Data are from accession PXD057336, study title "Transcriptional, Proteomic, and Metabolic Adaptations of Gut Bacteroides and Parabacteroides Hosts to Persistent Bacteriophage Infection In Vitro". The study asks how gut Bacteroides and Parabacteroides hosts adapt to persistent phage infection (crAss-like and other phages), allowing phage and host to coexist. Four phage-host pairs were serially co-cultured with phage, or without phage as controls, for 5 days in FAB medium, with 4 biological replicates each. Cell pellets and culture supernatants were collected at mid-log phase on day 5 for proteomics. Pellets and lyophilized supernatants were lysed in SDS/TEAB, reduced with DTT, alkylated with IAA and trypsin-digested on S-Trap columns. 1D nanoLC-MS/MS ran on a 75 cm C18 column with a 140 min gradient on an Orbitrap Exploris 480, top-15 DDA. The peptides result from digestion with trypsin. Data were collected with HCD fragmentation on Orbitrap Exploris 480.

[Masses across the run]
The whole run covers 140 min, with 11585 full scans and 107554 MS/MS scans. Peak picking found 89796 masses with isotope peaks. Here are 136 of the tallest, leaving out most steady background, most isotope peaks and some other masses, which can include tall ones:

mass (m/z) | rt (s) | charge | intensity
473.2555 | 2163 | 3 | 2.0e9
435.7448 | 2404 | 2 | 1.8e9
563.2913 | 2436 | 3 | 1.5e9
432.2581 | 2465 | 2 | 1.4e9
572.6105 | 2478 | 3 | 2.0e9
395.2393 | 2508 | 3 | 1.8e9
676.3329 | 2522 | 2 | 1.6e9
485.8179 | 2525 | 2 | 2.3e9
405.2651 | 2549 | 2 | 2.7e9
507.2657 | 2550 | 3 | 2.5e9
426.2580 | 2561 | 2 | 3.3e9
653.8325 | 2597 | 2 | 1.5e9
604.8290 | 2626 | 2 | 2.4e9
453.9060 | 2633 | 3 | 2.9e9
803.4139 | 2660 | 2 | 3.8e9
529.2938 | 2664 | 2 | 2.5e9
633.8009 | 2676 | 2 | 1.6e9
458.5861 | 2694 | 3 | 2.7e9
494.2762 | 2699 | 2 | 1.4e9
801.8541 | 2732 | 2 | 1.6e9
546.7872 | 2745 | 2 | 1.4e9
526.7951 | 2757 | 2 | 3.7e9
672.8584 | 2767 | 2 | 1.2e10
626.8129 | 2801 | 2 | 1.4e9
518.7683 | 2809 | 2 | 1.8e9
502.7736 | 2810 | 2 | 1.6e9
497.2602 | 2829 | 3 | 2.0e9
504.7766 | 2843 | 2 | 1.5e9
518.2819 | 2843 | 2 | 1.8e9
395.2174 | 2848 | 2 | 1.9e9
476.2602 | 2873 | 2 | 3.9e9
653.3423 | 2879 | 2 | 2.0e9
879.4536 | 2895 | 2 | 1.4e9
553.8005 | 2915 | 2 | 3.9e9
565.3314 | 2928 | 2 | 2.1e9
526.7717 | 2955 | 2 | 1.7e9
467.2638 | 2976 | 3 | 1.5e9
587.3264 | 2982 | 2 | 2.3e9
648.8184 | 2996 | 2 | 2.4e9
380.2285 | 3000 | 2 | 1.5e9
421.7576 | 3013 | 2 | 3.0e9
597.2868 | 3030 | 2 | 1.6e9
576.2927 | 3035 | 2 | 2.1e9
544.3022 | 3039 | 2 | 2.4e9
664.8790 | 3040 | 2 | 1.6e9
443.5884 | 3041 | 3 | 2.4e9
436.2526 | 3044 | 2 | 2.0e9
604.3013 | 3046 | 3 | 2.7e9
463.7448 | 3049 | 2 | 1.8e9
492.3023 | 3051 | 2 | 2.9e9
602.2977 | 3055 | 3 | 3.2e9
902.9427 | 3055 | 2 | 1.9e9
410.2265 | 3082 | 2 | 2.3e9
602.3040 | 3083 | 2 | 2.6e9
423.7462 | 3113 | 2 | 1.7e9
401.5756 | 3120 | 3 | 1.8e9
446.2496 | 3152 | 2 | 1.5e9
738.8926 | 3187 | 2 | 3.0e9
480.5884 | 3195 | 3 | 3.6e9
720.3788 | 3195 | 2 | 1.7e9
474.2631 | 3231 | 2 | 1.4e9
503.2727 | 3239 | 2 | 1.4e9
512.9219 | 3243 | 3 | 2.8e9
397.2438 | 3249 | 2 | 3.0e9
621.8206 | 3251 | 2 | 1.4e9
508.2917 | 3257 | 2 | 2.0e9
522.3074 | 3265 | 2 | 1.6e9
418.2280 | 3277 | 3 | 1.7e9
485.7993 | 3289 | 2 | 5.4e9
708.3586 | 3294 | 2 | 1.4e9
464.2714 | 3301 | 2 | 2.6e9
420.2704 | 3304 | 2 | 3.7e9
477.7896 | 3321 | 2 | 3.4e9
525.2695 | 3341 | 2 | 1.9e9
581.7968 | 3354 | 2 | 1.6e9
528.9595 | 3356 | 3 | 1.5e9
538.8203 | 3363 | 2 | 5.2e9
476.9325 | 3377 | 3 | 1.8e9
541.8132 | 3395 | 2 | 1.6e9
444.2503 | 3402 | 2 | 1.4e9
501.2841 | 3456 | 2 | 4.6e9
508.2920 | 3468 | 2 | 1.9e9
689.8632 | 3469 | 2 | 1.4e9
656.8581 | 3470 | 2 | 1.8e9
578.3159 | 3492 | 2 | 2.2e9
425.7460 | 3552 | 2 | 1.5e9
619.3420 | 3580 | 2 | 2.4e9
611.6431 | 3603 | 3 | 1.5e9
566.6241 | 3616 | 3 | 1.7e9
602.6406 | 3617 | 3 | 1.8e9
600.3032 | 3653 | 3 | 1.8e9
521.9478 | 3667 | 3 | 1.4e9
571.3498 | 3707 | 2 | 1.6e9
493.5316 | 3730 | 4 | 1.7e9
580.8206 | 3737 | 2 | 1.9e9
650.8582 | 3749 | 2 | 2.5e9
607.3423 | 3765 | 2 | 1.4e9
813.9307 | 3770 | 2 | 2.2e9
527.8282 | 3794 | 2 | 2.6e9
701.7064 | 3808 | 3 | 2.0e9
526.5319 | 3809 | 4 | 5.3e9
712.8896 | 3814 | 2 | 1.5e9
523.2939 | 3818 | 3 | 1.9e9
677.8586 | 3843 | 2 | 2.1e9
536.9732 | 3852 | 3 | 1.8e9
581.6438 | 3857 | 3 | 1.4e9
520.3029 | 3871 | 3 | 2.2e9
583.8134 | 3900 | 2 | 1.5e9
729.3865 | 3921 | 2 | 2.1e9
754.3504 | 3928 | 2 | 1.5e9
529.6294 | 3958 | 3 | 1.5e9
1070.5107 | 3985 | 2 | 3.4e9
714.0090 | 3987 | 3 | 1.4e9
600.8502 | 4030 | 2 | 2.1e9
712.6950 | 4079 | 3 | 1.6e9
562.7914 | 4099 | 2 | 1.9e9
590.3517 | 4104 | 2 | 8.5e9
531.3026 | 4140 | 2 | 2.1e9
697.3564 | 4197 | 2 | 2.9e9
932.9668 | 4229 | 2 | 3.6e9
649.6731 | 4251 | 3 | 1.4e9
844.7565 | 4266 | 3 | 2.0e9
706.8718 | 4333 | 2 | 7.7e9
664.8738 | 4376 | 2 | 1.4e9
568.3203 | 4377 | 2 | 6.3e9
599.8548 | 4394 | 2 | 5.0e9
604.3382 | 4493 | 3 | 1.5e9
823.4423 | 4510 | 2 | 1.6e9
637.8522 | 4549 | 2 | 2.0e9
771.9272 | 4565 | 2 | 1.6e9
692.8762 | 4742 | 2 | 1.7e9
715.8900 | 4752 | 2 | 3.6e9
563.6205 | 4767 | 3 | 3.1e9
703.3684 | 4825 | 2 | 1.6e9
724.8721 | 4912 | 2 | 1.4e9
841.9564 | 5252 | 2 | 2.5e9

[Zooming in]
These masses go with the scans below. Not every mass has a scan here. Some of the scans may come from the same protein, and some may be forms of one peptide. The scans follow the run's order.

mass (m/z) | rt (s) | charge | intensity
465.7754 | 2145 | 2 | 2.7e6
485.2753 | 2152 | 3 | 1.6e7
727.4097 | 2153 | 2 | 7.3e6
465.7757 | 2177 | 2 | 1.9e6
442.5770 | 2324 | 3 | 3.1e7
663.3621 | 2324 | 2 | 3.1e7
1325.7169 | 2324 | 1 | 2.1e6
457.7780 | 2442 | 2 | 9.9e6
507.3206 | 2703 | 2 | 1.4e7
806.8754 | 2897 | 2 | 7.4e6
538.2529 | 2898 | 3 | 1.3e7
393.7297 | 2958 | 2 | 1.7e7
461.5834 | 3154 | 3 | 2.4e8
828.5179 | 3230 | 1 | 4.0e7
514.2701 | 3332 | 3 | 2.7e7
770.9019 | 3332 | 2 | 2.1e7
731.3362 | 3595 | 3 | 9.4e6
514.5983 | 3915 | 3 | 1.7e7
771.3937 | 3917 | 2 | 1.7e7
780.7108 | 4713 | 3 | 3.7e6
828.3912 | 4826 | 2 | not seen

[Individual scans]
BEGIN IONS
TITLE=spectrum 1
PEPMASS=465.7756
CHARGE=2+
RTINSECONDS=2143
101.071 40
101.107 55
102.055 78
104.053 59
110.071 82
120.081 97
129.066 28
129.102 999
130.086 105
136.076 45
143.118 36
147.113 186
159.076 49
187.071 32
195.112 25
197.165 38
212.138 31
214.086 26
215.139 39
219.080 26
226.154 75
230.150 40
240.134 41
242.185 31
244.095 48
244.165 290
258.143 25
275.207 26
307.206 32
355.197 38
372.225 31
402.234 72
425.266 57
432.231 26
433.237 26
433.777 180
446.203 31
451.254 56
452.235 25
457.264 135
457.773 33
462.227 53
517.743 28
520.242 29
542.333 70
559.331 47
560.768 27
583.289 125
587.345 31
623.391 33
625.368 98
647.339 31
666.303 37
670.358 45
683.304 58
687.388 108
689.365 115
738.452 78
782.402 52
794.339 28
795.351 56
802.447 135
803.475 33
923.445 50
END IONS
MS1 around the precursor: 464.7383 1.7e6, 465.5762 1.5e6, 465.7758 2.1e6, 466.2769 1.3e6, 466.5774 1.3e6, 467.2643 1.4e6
Match: KLM(+15.99)GLQPK - highly likely; or KLM(+15.99)GIQPK - less likely
From: Cu(2+)-exporting ATPase (DWW10_17810, A0A412XZY2, Bacteroides intestinalis)
Labelled peaks (first sequence): 147.113 y1; 244.165 y2; 372.225 y3; 542.333 y5; 689.365 y6; 802.447 y7; 242.185 b2; 559.331 b5; 687.388 b6; 129.102 y1-H2O; 130.086 y1-NH3; 226.154 y2-H2O; 355.197 y3-NH3; 625.368 y6-CH4SO; 738.452 y7-CH4SO; 623.391 b6-CH4SO; 670.358 b6-NH3; 101.107 a1; 433.777 parent-CH4SO++; 457.264 parent-NH3++; 446.203 int. M(+15.99)GLQ; 101.071 Q immonium; 104.053 M immonium

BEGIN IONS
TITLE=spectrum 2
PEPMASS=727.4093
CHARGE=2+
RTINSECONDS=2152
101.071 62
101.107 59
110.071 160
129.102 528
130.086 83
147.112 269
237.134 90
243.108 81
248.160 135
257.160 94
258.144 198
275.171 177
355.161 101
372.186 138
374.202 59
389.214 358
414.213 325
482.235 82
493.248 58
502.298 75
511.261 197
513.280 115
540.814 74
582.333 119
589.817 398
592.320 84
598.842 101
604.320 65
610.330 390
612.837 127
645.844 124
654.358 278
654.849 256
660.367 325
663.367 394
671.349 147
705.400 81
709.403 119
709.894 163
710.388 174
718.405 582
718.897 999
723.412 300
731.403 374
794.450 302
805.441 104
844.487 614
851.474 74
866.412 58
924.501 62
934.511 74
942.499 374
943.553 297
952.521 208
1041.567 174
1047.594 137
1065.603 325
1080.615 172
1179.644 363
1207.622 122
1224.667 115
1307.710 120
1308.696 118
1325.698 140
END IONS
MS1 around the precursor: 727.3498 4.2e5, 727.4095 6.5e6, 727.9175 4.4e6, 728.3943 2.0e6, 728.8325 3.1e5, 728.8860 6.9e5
Match: KTGSHVLAGTINQK - almost certain
From: Cu(2+)-exporting ATPase (DWW10_17810, A0A412XZY2, Bacteroides intestinalis)
Labelled peaks: 147.112 y1; 275.171 y2; 389.214 y3; 502.298 y4; 660.367 y6; 731.403 y7; 844.487 y8; 943.553 y9; 1080.615 y10; 540.814 y10++; 1224.667 y12; 612.837 y12++; 663.367 y13++; 374.202 b4; 511.261 b5; 610.330 b6; 723.412 b7; 794.450 b8; 851.474 b9; 952.521 b10; 1065.603 b11; 1179.644 b12; 1307.710 b13; 654.358 b13++; 129.102 y1-H2O; 130.086 y1-NH3; 257.160 y2-H2O; 258.144 y2-NH3; 372.186 y3-NH3; 604.320 y12-NH3++; 1308.696 y13-NH3; 654.849 y13-NH3++; 493.248 b5-H2O; 592.320 b6-H2O; 705.400 b7-H2O; 934.511 b10-H2O; 1047.594 b11-H2O; 645.844 b13-NH3++; 101.107 a1; 582.333 a6; 718.405 parent-H2O++; 718.897 parent-NH3++; 237.134 int. HV; 243.108 int. NQ; 101.071 Q immonium; 110.071 H immonium
Probably co-isolated: IYHVHTDKNVTK (2+), giving 248.160 y2; 414.213 b3; 513.280 b4; 805.441 y7; 866.412 b7; 942.499 y8; 1041.567 y9; 1207.622 b10

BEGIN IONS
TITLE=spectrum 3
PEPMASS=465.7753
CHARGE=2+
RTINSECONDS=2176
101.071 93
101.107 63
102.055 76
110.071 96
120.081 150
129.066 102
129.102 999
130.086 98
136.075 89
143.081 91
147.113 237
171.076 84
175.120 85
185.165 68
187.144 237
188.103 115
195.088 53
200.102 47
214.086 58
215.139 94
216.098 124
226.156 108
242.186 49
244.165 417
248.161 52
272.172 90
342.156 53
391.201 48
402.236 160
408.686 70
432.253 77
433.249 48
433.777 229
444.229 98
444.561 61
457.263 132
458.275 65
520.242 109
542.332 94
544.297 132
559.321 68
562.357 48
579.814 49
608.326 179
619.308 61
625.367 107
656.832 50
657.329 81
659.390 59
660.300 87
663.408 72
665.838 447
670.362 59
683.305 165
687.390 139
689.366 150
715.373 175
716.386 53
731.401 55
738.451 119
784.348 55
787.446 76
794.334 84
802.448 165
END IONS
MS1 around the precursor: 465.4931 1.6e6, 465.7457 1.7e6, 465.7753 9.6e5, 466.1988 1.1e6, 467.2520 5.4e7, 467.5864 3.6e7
The same precursor as scan 1. The peaks in common include scan 1's b2, b5, b6, y1, y2, y5, y6 and y7.
Match: KLM(+15.99)GLQPK - highly likely; or KLM(+15.99)GIQPK - less likely
From: Cu(2+)-exporting ATPase (DWW10_17810, A0A412XZY2, Bacteroides intestinalis)
Labelled peaks (first sequence): 147.113 y1; 244.165 y2; 542.332 y5; 689.366 y6; 802.448 y7; 242.186 b2; 559.321 b5; 687.390 b6; 129.102 y1-H2O; 130.086 y1-NH3; 226.156 y2-H2O; 625.367 y6-CH4SO; 738.451 y7-CH4SO; 670.362 b6-NH3; 101.107 a1; 659.390 a6; 433.777 parent-CH4SO++; 457.263 parent-NH3++; 101.071 Q immonium
Probably co-isolated: M(+15.99)TYEM(+15.99)PK (2+), giving 391.201 y3; 520.242 y4; 683.305 y5; 784.348 y6

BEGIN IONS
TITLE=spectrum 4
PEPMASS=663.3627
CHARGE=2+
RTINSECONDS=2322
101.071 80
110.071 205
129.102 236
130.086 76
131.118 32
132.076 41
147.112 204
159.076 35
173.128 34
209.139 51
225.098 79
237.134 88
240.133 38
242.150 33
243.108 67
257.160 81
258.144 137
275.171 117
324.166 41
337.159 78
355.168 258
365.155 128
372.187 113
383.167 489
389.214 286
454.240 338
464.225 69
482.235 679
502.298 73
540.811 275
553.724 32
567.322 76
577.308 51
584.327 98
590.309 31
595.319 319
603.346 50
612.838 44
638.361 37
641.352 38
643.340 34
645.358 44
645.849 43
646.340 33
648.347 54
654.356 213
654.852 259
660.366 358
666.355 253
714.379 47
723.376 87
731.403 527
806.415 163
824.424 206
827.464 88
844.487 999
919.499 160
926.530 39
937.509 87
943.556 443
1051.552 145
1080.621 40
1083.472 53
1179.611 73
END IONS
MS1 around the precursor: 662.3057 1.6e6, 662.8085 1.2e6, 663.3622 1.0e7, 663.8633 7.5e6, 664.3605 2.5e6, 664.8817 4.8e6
Compared with scan 2, this peptide measures about 128.09 Da lighter. Recurring here: that scan's y4, y6, y7, y8, y9, y10, y10++ and y12++. Shifted by that mass: scan 2's b5 to 383.167 (b4 here), b6 to 482.235 (b5 here), b7 to 595.319 (b6 here), b8 to 666.355 (b7 here), b9 to 723.376 (b8 here).
Match: TGSHVLAGTINQK - almost certain
From: Cu(2+)-exporting ATPase (DWW10_17810, A0A412XZY2, Bacteroides intestinalis)
Labelled peaks: 147.112 y1; 275.171 y2; 389.214 y3; 502.298 y4; 603.346 y5; 660.366 y6; 731.403 y7; 844.487 y8; 943.556 y9; 1080.621 y10; 540.811 y10++; 584.327 y11++; 612.838 y12++; 159.076 b2; 383.167 b4; 482.235 b5; 595.319 b6; 666.355 b7; 723.376 b8; 824.424 b9; 937.509 b10; 1051.552 b11; 1179.611 b12; 590.309 b12++; 129.102 y1-H2O; 130.086 y1-NH3; 257.160 y2-H2O; 258.144 y2-NH3; 372.187 y3-NH3; 643.340 y6-NH3; 714.379 y7-NH3; 827.464 y8-NH3; 926.530 y9-NH3; 365.155 b4-H2O; 464.225 b5-H2O; 577.308 b6-H2O; 648.347 b7-H2O; 806.415 b9-H2O; 919.499 b10-H2O; 454.240 a5; 567.322 a6; 638.361 a7; 654.356 parent-H2O++; 654.852 parent-NH3++; 209.139 int. HV-CO; 225.098 int. SH; 237.134 int. HV; 242.150 int. LAG; 243.108 int. NQ; 324.166 int. SHV; 101.071 Q immonium; 110.071 H immonium

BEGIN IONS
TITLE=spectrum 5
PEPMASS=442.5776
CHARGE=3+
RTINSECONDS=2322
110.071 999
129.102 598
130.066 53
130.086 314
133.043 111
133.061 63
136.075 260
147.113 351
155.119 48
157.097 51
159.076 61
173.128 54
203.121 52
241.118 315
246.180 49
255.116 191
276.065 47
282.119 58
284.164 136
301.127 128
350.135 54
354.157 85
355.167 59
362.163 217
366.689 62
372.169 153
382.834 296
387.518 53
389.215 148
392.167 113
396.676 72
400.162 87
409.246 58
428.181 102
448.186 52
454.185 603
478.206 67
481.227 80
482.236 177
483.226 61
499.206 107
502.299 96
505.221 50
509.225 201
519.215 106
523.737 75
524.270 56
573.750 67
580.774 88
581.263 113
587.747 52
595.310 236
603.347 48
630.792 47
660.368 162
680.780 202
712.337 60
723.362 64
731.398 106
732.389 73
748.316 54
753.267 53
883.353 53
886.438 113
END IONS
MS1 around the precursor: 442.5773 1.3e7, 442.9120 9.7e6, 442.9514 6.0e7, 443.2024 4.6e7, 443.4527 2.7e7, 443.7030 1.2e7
Same neutral mass as scan 4, at another charge and at about the same time. Shared peaks include that scan's b2, b5, y1, y3, y4, y5, y6 and y7.
Match: TGSHVLAGTINQK - almost certain
From: Cu(2+)-exporting ATPase (DWW10_17810, A0A412XZY2, Bacteroides intestinalis)
Labelled peaks: 147.113 y1; 389.215 y3; 502.299 y4; 603.347 y5; 660.368 y6; 731.398 y7; 159.076 b2; 482.236 b5; 129.102 y1-H2O; 130.086 y1-NH3; 282.119 int. GSH; 110.071 H immonium

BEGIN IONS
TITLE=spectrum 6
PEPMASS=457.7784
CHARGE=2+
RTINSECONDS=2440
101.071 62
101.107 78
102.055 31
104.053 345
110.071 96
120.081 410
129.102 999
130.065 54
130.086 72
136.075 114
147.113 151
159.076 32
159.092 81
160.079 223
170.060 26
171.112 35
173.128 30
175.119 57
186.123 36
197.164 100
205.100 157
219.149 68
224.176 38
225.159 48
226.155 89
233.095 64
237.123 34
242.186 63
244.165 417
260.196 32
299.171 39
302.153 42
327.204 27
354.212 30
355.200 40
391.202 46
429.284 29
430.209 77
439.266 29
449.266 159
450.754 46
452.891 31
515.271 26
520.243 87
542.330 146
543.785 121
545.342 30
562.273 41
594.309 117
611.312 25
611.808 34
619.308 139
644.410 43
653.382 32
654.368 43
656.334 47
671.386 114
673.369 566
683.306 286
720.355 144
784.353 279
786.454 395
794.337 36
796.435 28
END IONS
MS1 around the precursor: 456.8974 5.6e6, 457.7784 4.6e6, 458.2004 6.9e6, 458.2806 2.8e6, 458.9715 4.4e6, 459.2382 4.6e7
Compared with scan 3, this peptide measures about 15.99 Da lighter. The peaks in common include scan 3's b2, y1, y2 and y5. Shifted by that mass: that scan's b6 to 671.386, y6 to 673.369, y7 to 786.454.
Match: KLMGLQPK - highly likely; or KLMGIQPK - less likely
From: Cu(2+)-exporting ATPase (DWW10_17810, A0A412XZY2, Bacteroides intestinalis)
Labelled peaks (first sequence): 147.113 y1; 244.165 y2; 542.330 y5; 673.369 y6; 786.454 y7; 242.186 b2; 671.386 b6; 129.102 y1-H2O; 130.086 y1-NH3; 226.155 y2-H2O; 354.212 y3-H2O; 355.200 y3-NH3; 224.176 b2-H2O; 225.159 b2-NH3; 653.382 b6-H2O; 654.368 b6-NH3; 101.107 a1; 449.266 parent-NH3++; 299.171 int. GLQ; 302.153 int. LMG; 430.209 int. MGLQ; 101.071 Q immonium; 104.053 M immonium
Probably co-isolated: MTYEM(+15.99)PK (2+), giving 233.095 b2; 391.202 y3; 520.243 y4; 683.306 y5; 784.353 y6

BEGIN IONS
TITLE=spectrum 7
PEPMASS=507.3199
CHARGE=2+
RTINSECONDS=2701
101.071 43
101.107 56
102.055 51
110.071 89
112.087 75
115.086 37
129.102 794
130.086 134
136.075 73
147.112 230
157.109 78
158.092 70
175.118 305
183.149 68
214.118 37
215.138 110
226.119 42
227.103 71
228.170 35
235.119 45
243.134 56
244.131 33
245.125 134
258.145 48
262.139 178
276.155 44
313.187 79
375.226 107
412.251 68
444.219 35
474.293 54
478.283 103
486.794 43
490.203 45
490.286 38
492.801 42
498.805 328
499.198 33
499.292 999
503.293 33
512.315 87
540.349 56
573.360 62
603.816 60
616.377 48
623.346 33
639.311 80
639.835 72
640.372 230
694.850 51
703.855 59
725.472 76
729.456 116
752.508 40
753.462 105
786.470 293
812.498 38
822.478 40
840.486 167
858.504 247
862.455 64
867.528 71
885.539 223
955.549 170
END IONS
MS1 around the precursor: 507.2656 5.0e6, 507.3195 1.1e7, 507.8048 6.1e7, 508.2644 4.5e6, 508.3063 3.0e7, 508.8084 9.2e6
Match: KVNVVVLDK - almost certain
From: Cu(2+)-exporting ATPase (DWW10_17810, A0A412XZY2, Bacteroides intestinalis)
Labelled peaks: 147.112 y1; 262.139 y2; 375.226 y3; 474.293 y4; 573.360 y5; 786.470 y7; 885.539 y8; 228.170 b2; 540.349 b5; 752.508 b7; 867.528 b8; 129.102 y1-H2O; 130.086 y1-NH3; 244.131 y2-H2O; 101.107 a1; 498.805 parent-NH3++; 313.187 int. VNV
Probably co-isolated: REILQISR (2+), giving 175.118 y1; 503.293 y4; 512.315 b4; 616.377 y5; 640.372 b5; 729.456 y6; 753.462 b6; 858.504 y7

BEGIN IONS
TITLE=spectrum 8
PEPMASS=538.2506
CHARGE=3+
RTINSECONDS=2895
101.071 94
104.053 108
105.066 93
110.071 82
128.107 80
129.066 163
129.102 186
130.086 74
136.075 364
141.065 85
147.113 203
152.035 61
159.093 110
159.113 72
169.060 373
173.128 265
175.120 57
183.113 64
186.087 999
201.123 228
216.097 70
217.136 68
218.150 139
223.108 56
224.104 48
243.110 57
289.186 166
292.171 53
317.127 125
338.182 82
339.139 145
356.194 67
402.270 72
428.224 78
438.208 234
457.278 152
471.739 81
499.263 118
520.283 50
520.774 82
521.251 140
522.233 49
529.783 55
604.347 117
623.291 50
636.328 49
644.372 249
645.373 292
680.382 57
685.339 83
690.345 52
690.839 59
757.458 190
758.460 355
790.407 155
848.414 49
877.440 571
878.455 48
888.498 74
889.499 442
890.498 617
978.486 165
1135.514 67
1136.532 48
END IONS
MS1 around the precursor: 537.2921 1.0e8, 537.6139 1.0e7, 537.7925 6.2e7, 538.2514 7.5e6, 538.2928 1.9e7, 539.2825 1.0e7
Match: VSYQGTEYWAGSHK - highly likely
From: Cu(2+)-exporting ATPase (DWW10_17810, A0A412XZY2, Bacteroides intestinalis)
Labelled peaks: 147.113 y1; 428.224 y4; 499.263 y5; 685.339 y6; 848.414 y7; 1135.514 y10; 129.102 y1-H2O; 130.086 y1-NH3; 623.291 y11-H2O++; 159.113 a2; 101.071 Q immonium; 110.071 H immonium; 136.075 Y immonium; 159.093 W immonium
Probably co-isolated: GQMLNQIAAK (2+), giving 186.087 b2; 218.150 y2; 289.186 y3; 317.127 b3; 402.270 y4; 644.372 y6; 757.458 y7; 888.498 y8

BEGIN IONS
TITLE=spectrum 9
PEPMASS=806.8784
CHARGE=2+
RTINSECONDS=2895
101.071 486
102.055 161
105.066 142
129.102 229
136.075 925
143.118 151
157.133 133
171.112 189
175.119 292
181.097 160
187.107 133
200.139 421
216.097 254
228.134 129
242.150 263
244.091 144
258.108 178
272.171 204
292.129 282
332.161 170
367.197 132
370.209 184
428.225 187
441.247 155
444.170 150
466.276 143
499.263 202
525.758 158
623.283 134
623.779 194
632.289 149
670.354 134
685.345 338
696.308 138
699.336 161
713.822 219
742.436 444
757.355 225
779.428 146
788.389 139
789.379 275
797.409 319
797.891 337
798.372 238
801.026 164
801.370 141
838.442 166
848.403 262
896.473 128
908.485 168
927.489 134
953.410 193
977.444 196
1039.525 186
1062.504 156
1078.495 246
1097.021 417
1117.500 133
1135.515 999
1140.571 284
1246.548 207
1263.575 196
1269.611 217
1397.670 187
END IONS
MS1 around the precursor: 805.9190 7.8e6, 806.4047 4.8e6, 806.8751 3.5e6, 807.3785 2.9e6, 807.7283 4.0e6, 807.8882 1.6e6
Same neutral mass as scan 8, in a different charge state and at about the same time. Shared peaks include scan 8's y4, y5, y6, y7 and y10.
Match: VSYQGTEYWAGSHK - almost certain
From: Cu(2+)-exporting ATPase (DWW10_17810, A0A412XZY2, Bacteroides intestinalis)
Labelled peaks: 428.225 y4; 499.263 y5; 685.345 y6; 848.403 y7; 977.444 y8; 1078.495 y9; 1135.515 y10; 1263.575 y11; 632.289 y11++; 713.822 y12++; 187.107 b2; 129.102 y1-H2O; 1117.500 y10-H2O; 1246.548 y11-NH3; 623.283 y11-H2O++; 623.779 y11-NH3++; 332.161 b3-H2O; 216.097 int. AGS; 101.071 Q immonium; 102.055 E immonium; 136.075 Y immonium

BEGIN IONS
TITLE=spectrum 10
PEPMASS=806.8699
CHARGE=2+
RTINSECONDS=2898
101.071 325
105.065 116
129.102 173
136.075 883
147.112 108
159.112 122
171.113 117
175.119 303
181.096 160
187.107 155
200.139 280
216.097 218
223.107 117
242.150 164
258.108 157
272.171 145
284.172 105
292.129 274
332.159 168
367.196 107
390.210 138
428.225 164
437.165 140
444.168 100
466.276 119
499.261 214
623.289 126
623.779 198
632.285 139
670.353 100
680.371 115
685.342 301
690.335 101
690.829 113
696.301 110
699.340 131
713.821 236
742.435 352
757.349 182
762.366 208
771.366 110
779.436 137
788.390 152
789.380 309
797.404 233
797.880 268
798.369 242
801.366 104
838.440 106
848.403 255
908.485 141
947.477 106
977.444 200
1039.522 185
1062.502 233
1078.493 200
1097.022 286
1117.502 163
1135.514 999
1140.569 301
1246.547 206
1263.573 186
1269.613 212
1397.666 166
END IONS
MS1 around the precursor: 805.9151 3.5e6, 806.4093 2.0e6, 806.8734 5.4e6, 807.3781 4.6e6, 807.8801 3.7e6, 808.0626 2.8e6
The same neutral mass as scan 8, at another charge and at about the same time. The peaks in common include that scan's y1, y4, y5, y6, y7 and y10.
Match: VSYQGTEYWAGSHK - almost certain
From: Cu(2+)-exporting ATPase (DWW10_17810, A0A412XZY2, Bacteroides intestinalis)
Labelled peaks: 147.112 y1; 284.172 y2; 428.225 y4; 499.261 y5; 685.342 y6; 848.403 y7; 977.444 y8; 1078.493 y9; 1135.514 y10; 1263.573 y11; 632.285 y11++; 713.821 y12++; 187.107 b2; 129.102 y1-H2O; 1117.502 y10-H2O; 1246.547 y11-NH3; 623.289 y11-H2O++; 623.779 y11-NH3++; 332.159 b3-H2O; 159.112 a2; 216.097 int. AGS; 292.129 int. YQ; 101.071 Q immonium; 136.075 Y immonium

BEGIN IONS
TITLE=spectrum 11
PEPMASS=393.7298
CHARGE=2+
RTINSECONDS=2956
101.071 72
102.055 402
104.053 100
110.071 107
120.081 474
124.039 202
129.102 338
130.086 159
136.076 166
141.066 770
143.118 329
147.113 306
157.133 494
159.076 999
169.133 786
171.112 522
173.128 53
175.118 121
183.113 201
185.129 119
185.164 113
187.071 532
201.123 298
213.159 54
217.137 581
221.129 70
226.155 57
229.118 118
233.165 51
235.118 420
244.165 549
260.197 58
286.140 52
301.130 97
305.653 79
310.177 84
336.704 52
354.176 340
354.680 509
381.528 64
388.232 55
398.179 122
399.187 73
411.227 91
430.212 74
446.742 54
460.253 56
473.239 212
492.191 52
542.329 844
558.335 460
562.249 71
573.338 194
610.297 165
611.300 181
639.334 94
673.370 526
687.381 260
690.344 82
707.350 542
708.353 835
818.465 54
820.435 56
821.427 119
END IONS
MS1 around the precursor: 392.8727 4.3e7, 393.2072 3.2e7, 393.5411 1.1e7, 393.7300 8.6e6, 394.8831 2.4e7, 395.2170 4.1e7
Relative to scan 6, this peptide measures about 128.10 Da lighter. Recurring here: that scan's y1, y2, y5 and y6.
Match: LMGLQPK - highly likely; or LMGIQPK - less likely
From: Cu(2+)-exporting ATPase (DWW10_17810, A0A412XZY2, Bacteroides intestinalis)
Labelled peaks (first sequence): 147.113 y1; 244.165 y2; 542.329 y5; 673.370 y6; 129.102 y1-H2O; 130.086 y1-NH3; 226.155 y2-H2O; 217.137 a2; 101.071 Q immonium; 104.053 M immonium
Probably co-isolated: GEVALPHYYK (3+), giving 187.071 b2; 286.140 b3; 310.177 y2; 473.239 y3; 610.297 y4; 707.350 y5; 820.435 y6

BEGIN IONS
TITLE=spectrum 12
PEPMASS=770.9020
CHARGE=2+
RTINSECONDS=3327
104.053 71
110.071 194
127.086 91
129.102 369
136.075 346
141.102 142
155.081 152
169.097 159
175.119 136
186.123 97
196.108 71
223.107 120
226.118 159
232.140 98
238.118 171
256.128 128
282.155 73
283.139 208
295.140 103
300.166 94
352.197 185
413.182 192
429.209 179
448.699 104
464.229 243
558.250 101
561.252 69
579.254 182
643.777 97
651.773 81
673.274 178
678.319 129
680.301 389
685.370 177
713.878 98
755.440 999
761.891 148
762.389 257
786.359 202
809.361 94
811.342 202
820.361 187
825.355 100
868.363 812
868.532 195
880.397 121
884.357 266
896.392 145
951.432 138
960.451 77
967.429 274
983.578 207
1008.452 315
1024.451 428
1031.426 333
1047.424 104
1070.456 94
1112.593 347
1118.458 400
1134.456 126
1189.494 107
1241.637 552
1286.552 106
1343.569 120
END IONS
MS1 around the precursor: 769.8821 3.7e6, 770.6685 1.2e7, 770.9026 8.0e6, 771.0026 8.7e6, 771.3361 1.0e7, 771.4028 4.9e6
Match: NGKEEDIPLEQLR - almost certain
From: Cu(2+)-exporting ATPase (DWW10_17810, A0A412XZY2, Bacteroides intestinalis)
Labelled peaks: 175.119 y1; 755.440 y6; 868.532 y7; 1112.593 y9; 1241.637 y10; 685.370 y11++; 713.878 y12++; 300.166 b3; 429.209 b4; 558.250 b5; 673.274 b6; 786.359 b7; 282.155 b3-H2O; 283.139 b3-NH3; 761.891 parent-H2O++; 762.389 parent-NH3++
Probably co-isolated: TLHPDNM(+15.99)AAGPASYGMTDTMGR (3+), giving 232.140 y2; 352.197 b3; 464.229 y4; 579.254 y5; 678.319 b6; 680.301 y6; 811.342 y7; 825.355 b7; 868.363 y8; 896.392 b8; 967.429 b9; 1024.451 b10; 1031.426 y9; 1118.458 y10; 1189.494 y11; 1286.552 y12; 1343.569 y13

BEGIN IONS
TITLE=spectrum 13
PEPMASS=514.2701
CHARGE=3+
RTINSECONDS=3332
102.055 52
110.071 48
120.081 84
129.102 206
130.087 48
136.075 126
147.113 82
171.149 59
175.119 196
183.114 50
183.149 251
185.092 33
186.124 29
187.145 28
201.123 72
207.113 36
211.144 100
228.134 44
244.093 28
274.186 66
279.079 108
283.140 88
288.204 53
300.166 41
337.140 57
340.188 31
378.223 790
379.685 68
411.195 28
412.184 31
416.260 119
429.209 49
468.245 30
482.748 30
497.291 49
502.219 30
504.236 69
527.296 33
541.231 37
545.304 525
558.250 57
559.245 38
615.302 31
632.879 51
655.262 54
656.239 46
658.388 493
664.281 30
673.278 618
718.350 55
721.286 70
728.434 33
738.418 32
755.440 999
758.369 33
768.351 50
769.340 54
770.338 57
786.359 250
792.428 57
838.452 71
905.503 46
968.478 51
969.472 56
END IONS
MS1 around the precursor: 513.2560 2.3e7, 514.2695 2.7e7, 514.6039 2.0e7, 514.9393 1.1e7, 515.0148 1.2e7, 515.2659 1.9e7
The same neutral mass as scan 12, at another charge and at about the same time. The peaks in common include that scan's b3, b4, b5, b6, b7, y1 and y6.
Match: NGKEEDIPLEQLR - almost certain
From: Cu(2+)-exporting ATPase (DWW10_17810, A0A412XZY2, Bacteroides intestinalis)
Labelled peaks: 175.119 y1; 288.204 y2; 416.260 y3; 545.304 y4; 658.388 y5; 755.440 y6; 378.223 y6++; 300.166 b3; 429.209 b4; 558.250 b5; 673.278 b6; 337.140 b6++; 786.359 b7; 527.296 y4-H2O; 738.418 y6-NH3; 283.140 b3-NH3; 411.195 b4-H2O; 412.184 b4-NH3; 655.262 b6-H2O; 768.351 b7-H2O; 769.340 b7-NH3; 758.369 a7; 183.149 int. IP-CO; 186.124 int. GK; 211.144 int. IP; 340.188 int. PLE; 468.245 int. PLEQ; 102.055 E immonium

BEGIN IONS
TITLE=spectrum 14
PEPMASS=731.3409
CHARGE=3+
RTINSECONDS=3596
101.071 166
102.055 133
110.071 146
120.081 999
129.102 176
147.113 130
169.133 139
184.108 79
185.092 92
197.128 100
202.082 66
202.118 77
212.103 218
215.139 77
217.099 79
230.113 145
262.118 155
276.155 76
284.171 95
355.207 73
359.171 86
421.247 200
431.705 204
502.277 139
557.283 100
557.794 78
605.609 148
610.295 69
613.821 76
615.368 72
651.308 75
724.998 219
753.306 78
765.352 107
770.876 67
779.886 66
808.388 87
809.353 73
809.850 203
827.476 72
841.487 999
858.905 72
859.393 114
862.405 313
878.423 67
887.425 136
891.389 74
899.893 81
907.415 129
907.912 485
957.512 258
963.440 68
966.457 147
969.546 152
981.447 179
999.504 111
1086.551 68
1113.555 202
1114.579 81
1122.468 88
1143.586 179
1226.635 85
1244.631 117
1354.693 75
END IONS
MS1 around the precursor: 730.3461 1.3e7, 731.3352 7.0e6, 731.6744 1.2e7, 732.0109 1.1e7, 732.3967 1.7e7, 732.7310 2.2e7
Match: QTFPVLNMHC(+57.02)AGC(+57.02)ANNVEK picked at isotope +2 - about even; or QTFPVLN(+0.98)MHC(+57.02)AGC(+57.02)ANNVEK picked at isotope +1 - about even
From: Cu(2+)-exporting ATPase (DWW10_17810, A0A412XZY2, Bacteroides intestinalis)
Labelled peaks (first sequence): 147.113 y1; 276.155 y2; 891.389 y8; 1122.468 y10; 809.353 y14++; 907.415 y16++; 230.113 b2; 129.102 y1-H2O; 212.103 b2-H2O; 359.171 b3-H2O; 101.071 a1; 202.118 a2; 724.998 parent-NH3+++; 102.055 E immonium; 110.071 H immonium; 120.081 F immonium; 809.850 y14++ 13C; 907.912 y16++ 13C

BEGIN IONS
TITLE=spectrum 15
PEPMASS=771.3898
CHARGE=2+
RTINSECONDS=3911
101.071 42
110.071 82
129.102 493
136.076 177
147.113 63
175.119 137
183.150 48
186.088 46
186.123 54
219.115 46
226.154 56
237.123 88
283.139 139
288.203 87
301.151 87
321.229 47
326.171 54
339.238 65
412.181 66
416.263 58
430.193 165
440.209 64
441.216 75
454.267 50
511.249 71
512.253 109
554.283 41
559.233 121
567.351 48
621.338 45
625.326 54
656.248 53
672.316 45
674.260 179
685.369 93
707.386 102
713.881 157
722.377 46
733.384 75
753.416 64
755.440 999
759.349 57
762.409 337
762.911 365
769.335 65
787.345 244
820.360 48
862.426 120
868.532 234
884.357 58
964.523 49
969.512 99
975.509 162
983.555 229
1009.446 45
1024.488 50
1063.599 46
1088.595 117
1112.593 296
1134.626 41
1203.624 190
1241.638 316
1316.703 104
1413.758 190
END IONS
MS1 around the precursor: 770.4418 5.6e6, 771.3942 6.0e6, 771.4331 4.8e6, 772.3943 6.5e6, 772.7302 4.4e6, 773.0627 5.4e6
Against scan 12, this peptide measures about 0.98 Da heavier. Shared peaks include that scan's y1, y6, y7, y9, y10, y11++ and y12++. Shifted by that mass: scan 12's b4 to 430.193, b5 to 559.233, b6 to 674.260, b7 to 787.345.
Match: N(+0.98)GKEEDIPLEQLR - almost certain
From: Cu(2+)-exporting ATPase (DWW10_17810, A0A412XZY2, Bacteroides intestinalis)
Labelled peaks: 175.119 y1; 288.203 y2; 416.263 y3; 755.440 y6; 868.532 y7; 983.555 y8; 1112.593 y9; 1241.638 y10; 685.369 y11++; 713.881 y12++; 301.151 b3; 430.193 b4; 559.233 b5; 674.260 b6; 787.345 b7; 283.139 b3-H2O; 412.181 b4-H2O; 656.248 b6-H2O; 769.335 b7-H2O; 759.349 a7; 186.123 int. GK; 326.171 int. DIP; 101.071 Q immonium

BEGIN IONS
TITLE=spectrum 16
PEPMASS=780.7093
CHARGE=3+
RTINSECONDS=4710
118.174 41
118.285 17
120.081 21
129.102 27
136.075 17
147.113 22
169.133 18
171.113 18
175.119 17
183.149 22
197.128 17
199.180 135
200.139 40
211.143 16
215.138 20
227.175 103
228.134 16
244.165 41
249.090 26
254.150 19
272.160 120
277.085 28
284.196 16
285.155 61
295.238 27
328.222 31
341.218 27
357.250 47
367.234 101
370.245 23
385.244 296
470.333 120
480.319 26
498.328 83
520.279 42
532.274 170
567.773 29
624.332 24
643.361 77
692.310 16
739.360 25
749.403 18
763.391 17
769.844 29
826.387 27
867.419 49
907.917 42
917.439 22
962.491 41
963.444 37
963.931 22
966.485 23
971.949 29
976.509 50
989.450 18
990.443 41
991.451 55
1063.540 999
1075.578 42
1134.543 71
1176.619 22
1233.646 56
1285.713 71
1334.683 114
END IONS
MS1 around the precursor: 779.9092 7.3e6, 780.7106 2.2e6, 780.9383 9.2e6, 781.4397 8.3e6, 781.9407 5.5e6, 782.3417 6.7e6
Match: LGNIQYISDAMPDDKEEFVR - highly likely
From: Cu(2+)-exporting ATPase (DWW10_17810, A0A412XZY2, Bacteroides intestinalis)
Labelled peaks: 175.119 y1; 1134.543 y9; 567.773 y9++; 769.844 y13++; 826.387 y14++; 907.917 y15++; 971.949 y16++; 171.113 b2; 285.155 b3; 120.081 F immonium; 136.075 Y immonium
Probably co-isolated: M(+15.99)EPIINSQLPEFK (2+), giving 147.113 y1; 277.085 b2; 520.279 y4; 962.491 y8; 1075.578 y9; 1285.713 y11

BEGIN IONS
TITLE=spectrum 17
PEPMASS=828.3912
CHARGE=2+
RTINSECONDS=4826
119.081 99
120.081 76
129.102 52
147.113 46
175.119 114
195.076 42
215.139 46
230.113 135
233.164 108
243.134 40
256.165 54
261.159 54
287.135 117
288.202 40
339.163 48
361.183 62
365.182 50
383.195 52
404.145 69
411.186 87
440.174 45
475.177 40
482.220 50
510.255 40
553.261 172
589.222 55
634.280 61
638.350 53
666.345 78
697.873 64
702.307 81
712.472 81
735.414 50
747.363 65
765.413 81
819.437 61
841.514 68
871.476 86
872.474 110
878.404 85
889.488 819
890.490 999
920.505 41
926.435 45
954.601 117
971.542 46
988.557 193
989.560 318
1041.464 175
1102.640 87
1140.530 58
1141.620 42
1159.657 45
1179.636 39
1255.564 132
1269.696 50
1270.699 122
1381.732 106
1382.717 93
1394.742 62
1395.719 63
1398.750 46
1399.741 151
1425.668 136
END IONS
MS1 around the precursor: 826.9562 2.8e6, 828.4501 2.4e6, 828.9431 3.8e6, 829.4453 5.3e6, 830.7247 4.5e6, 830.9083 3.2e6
Match: TQGIDVYMLTGDGER picked at isotope +1 - almost certain
From: Cu(2+)-exporting ATPase (DWW10_17810, A0A412XZY2, Bacteroides intestinalis)
Labelled peaks: 175.119 y1; 361.183 y3; 634.280 y6; 747.363 y7; 878.404 y8; 1041.464 y9; 1140.530 y10; 1255.564 y11; 1425.668 y13; 230.113 b2; 287.135 b3; 365.182 y7-H2O++; 383.195 b4-NH3

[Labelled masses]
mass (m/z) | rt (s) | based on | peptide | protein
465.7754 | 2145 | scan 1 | KLM(+15.99)GLQPK | Cu(2+)-exporting ATPase (A0A412XZY2)
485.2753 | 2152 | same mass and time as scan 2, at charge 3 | KTGSHVLAGTINQK | Cu(2+)-exporting ATPase (A0A412XZY2)
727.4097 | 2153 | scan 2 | KTGSHVLAGTINQK | Cu(2+)-exporting ATPase (A0A412XZY2)
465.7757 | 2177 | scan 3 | KLM(+15.99)GLQPK | Cu(2+)-exporting ATPase (A0A412XZY2)
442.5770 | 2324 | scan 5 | TGSHVLAGTINQK | Cu(2+)-exporting ATPase (A0A412XZY2)
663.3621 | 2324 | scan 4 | TGSHVLAGTINQK | Cu(2+)-exporting ATPase (A0A412XZY2)
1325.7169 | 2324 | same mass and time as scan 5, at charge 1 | TGSHVLAGTINQK | Cu(2+)-exporting ATPase (A0A412XZY2)
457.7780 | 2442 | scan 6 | KLMGLQPK | Cu(2+)-exporting ATPase (A0A412XZY2)
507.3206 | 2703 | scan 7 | KVNVVVLDK | Cu(2+)-exporting ATPase (A0A412XZY2)
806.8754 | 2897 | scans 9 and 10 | VSYQGTEYWAGSHK | Cu(2+)-exporting ATPase (A0A412XZY2)
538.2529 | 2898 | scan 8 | VSYQGTEYWAGSHK | Cu(2+)-exporting ATPase (A0A412XZY2)
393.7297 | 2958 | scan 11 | LMGLQPK | Cu(2+)-exporting ATPase (A0A412XZY2)
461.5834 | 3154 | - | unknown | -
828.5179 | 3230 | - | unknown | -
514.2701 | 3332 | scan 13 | NGKEEDIPLEQLR | Cu(2+)-exporting ATPase (A0A412XZY2)
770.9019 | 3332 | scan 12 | NGKEEDIPLEQLR | Cu(2+)-exporting ATPase (A0A412XZY2)
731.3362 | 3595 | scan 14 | QTFPVLNMHC(+57.02)AGC(+57.02)ANNVEK picked at isotope +2 (uncertain) | Cu(2+)-exporting ATPase (A0A412XZY2)
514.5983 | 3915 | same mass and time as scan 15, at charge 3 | N(+0.98)GKEEDIPLEQLR | Cu(2+)-exporting ATPase (A0A412XZY2)
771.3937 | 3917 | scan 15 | N(+0.98)GKEEDIPLEQLR | Cu(2+)-exporting ATPase (A0A412XZY2)
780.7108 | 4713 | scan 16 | LGNIQYISDAMPDDKEEFVR | Cu(2+)-exporting ATPase (A0A412XZY2)
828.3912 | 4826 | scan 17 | TQGIDVYMLTGDGER picked at isotope +1 | Cu(2+)-exporting ATPase (A0A412XZY2)

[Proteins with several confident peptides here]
- Scans 1, 2, 3, 4, 5, 6, 7, 8, 9, 10, 11, 12, 13, 14, 15, 16 and 17: 10 peptides of Cu(2+)-exporting ATPase (DWW10_17810, A0A412XZY2, Bacteroides intestinalis). These scans cover residues 7-25, 219-226, 233-245, 286-299, 419-427, 498-511, 570-584 and 593-612 of its 735 residues.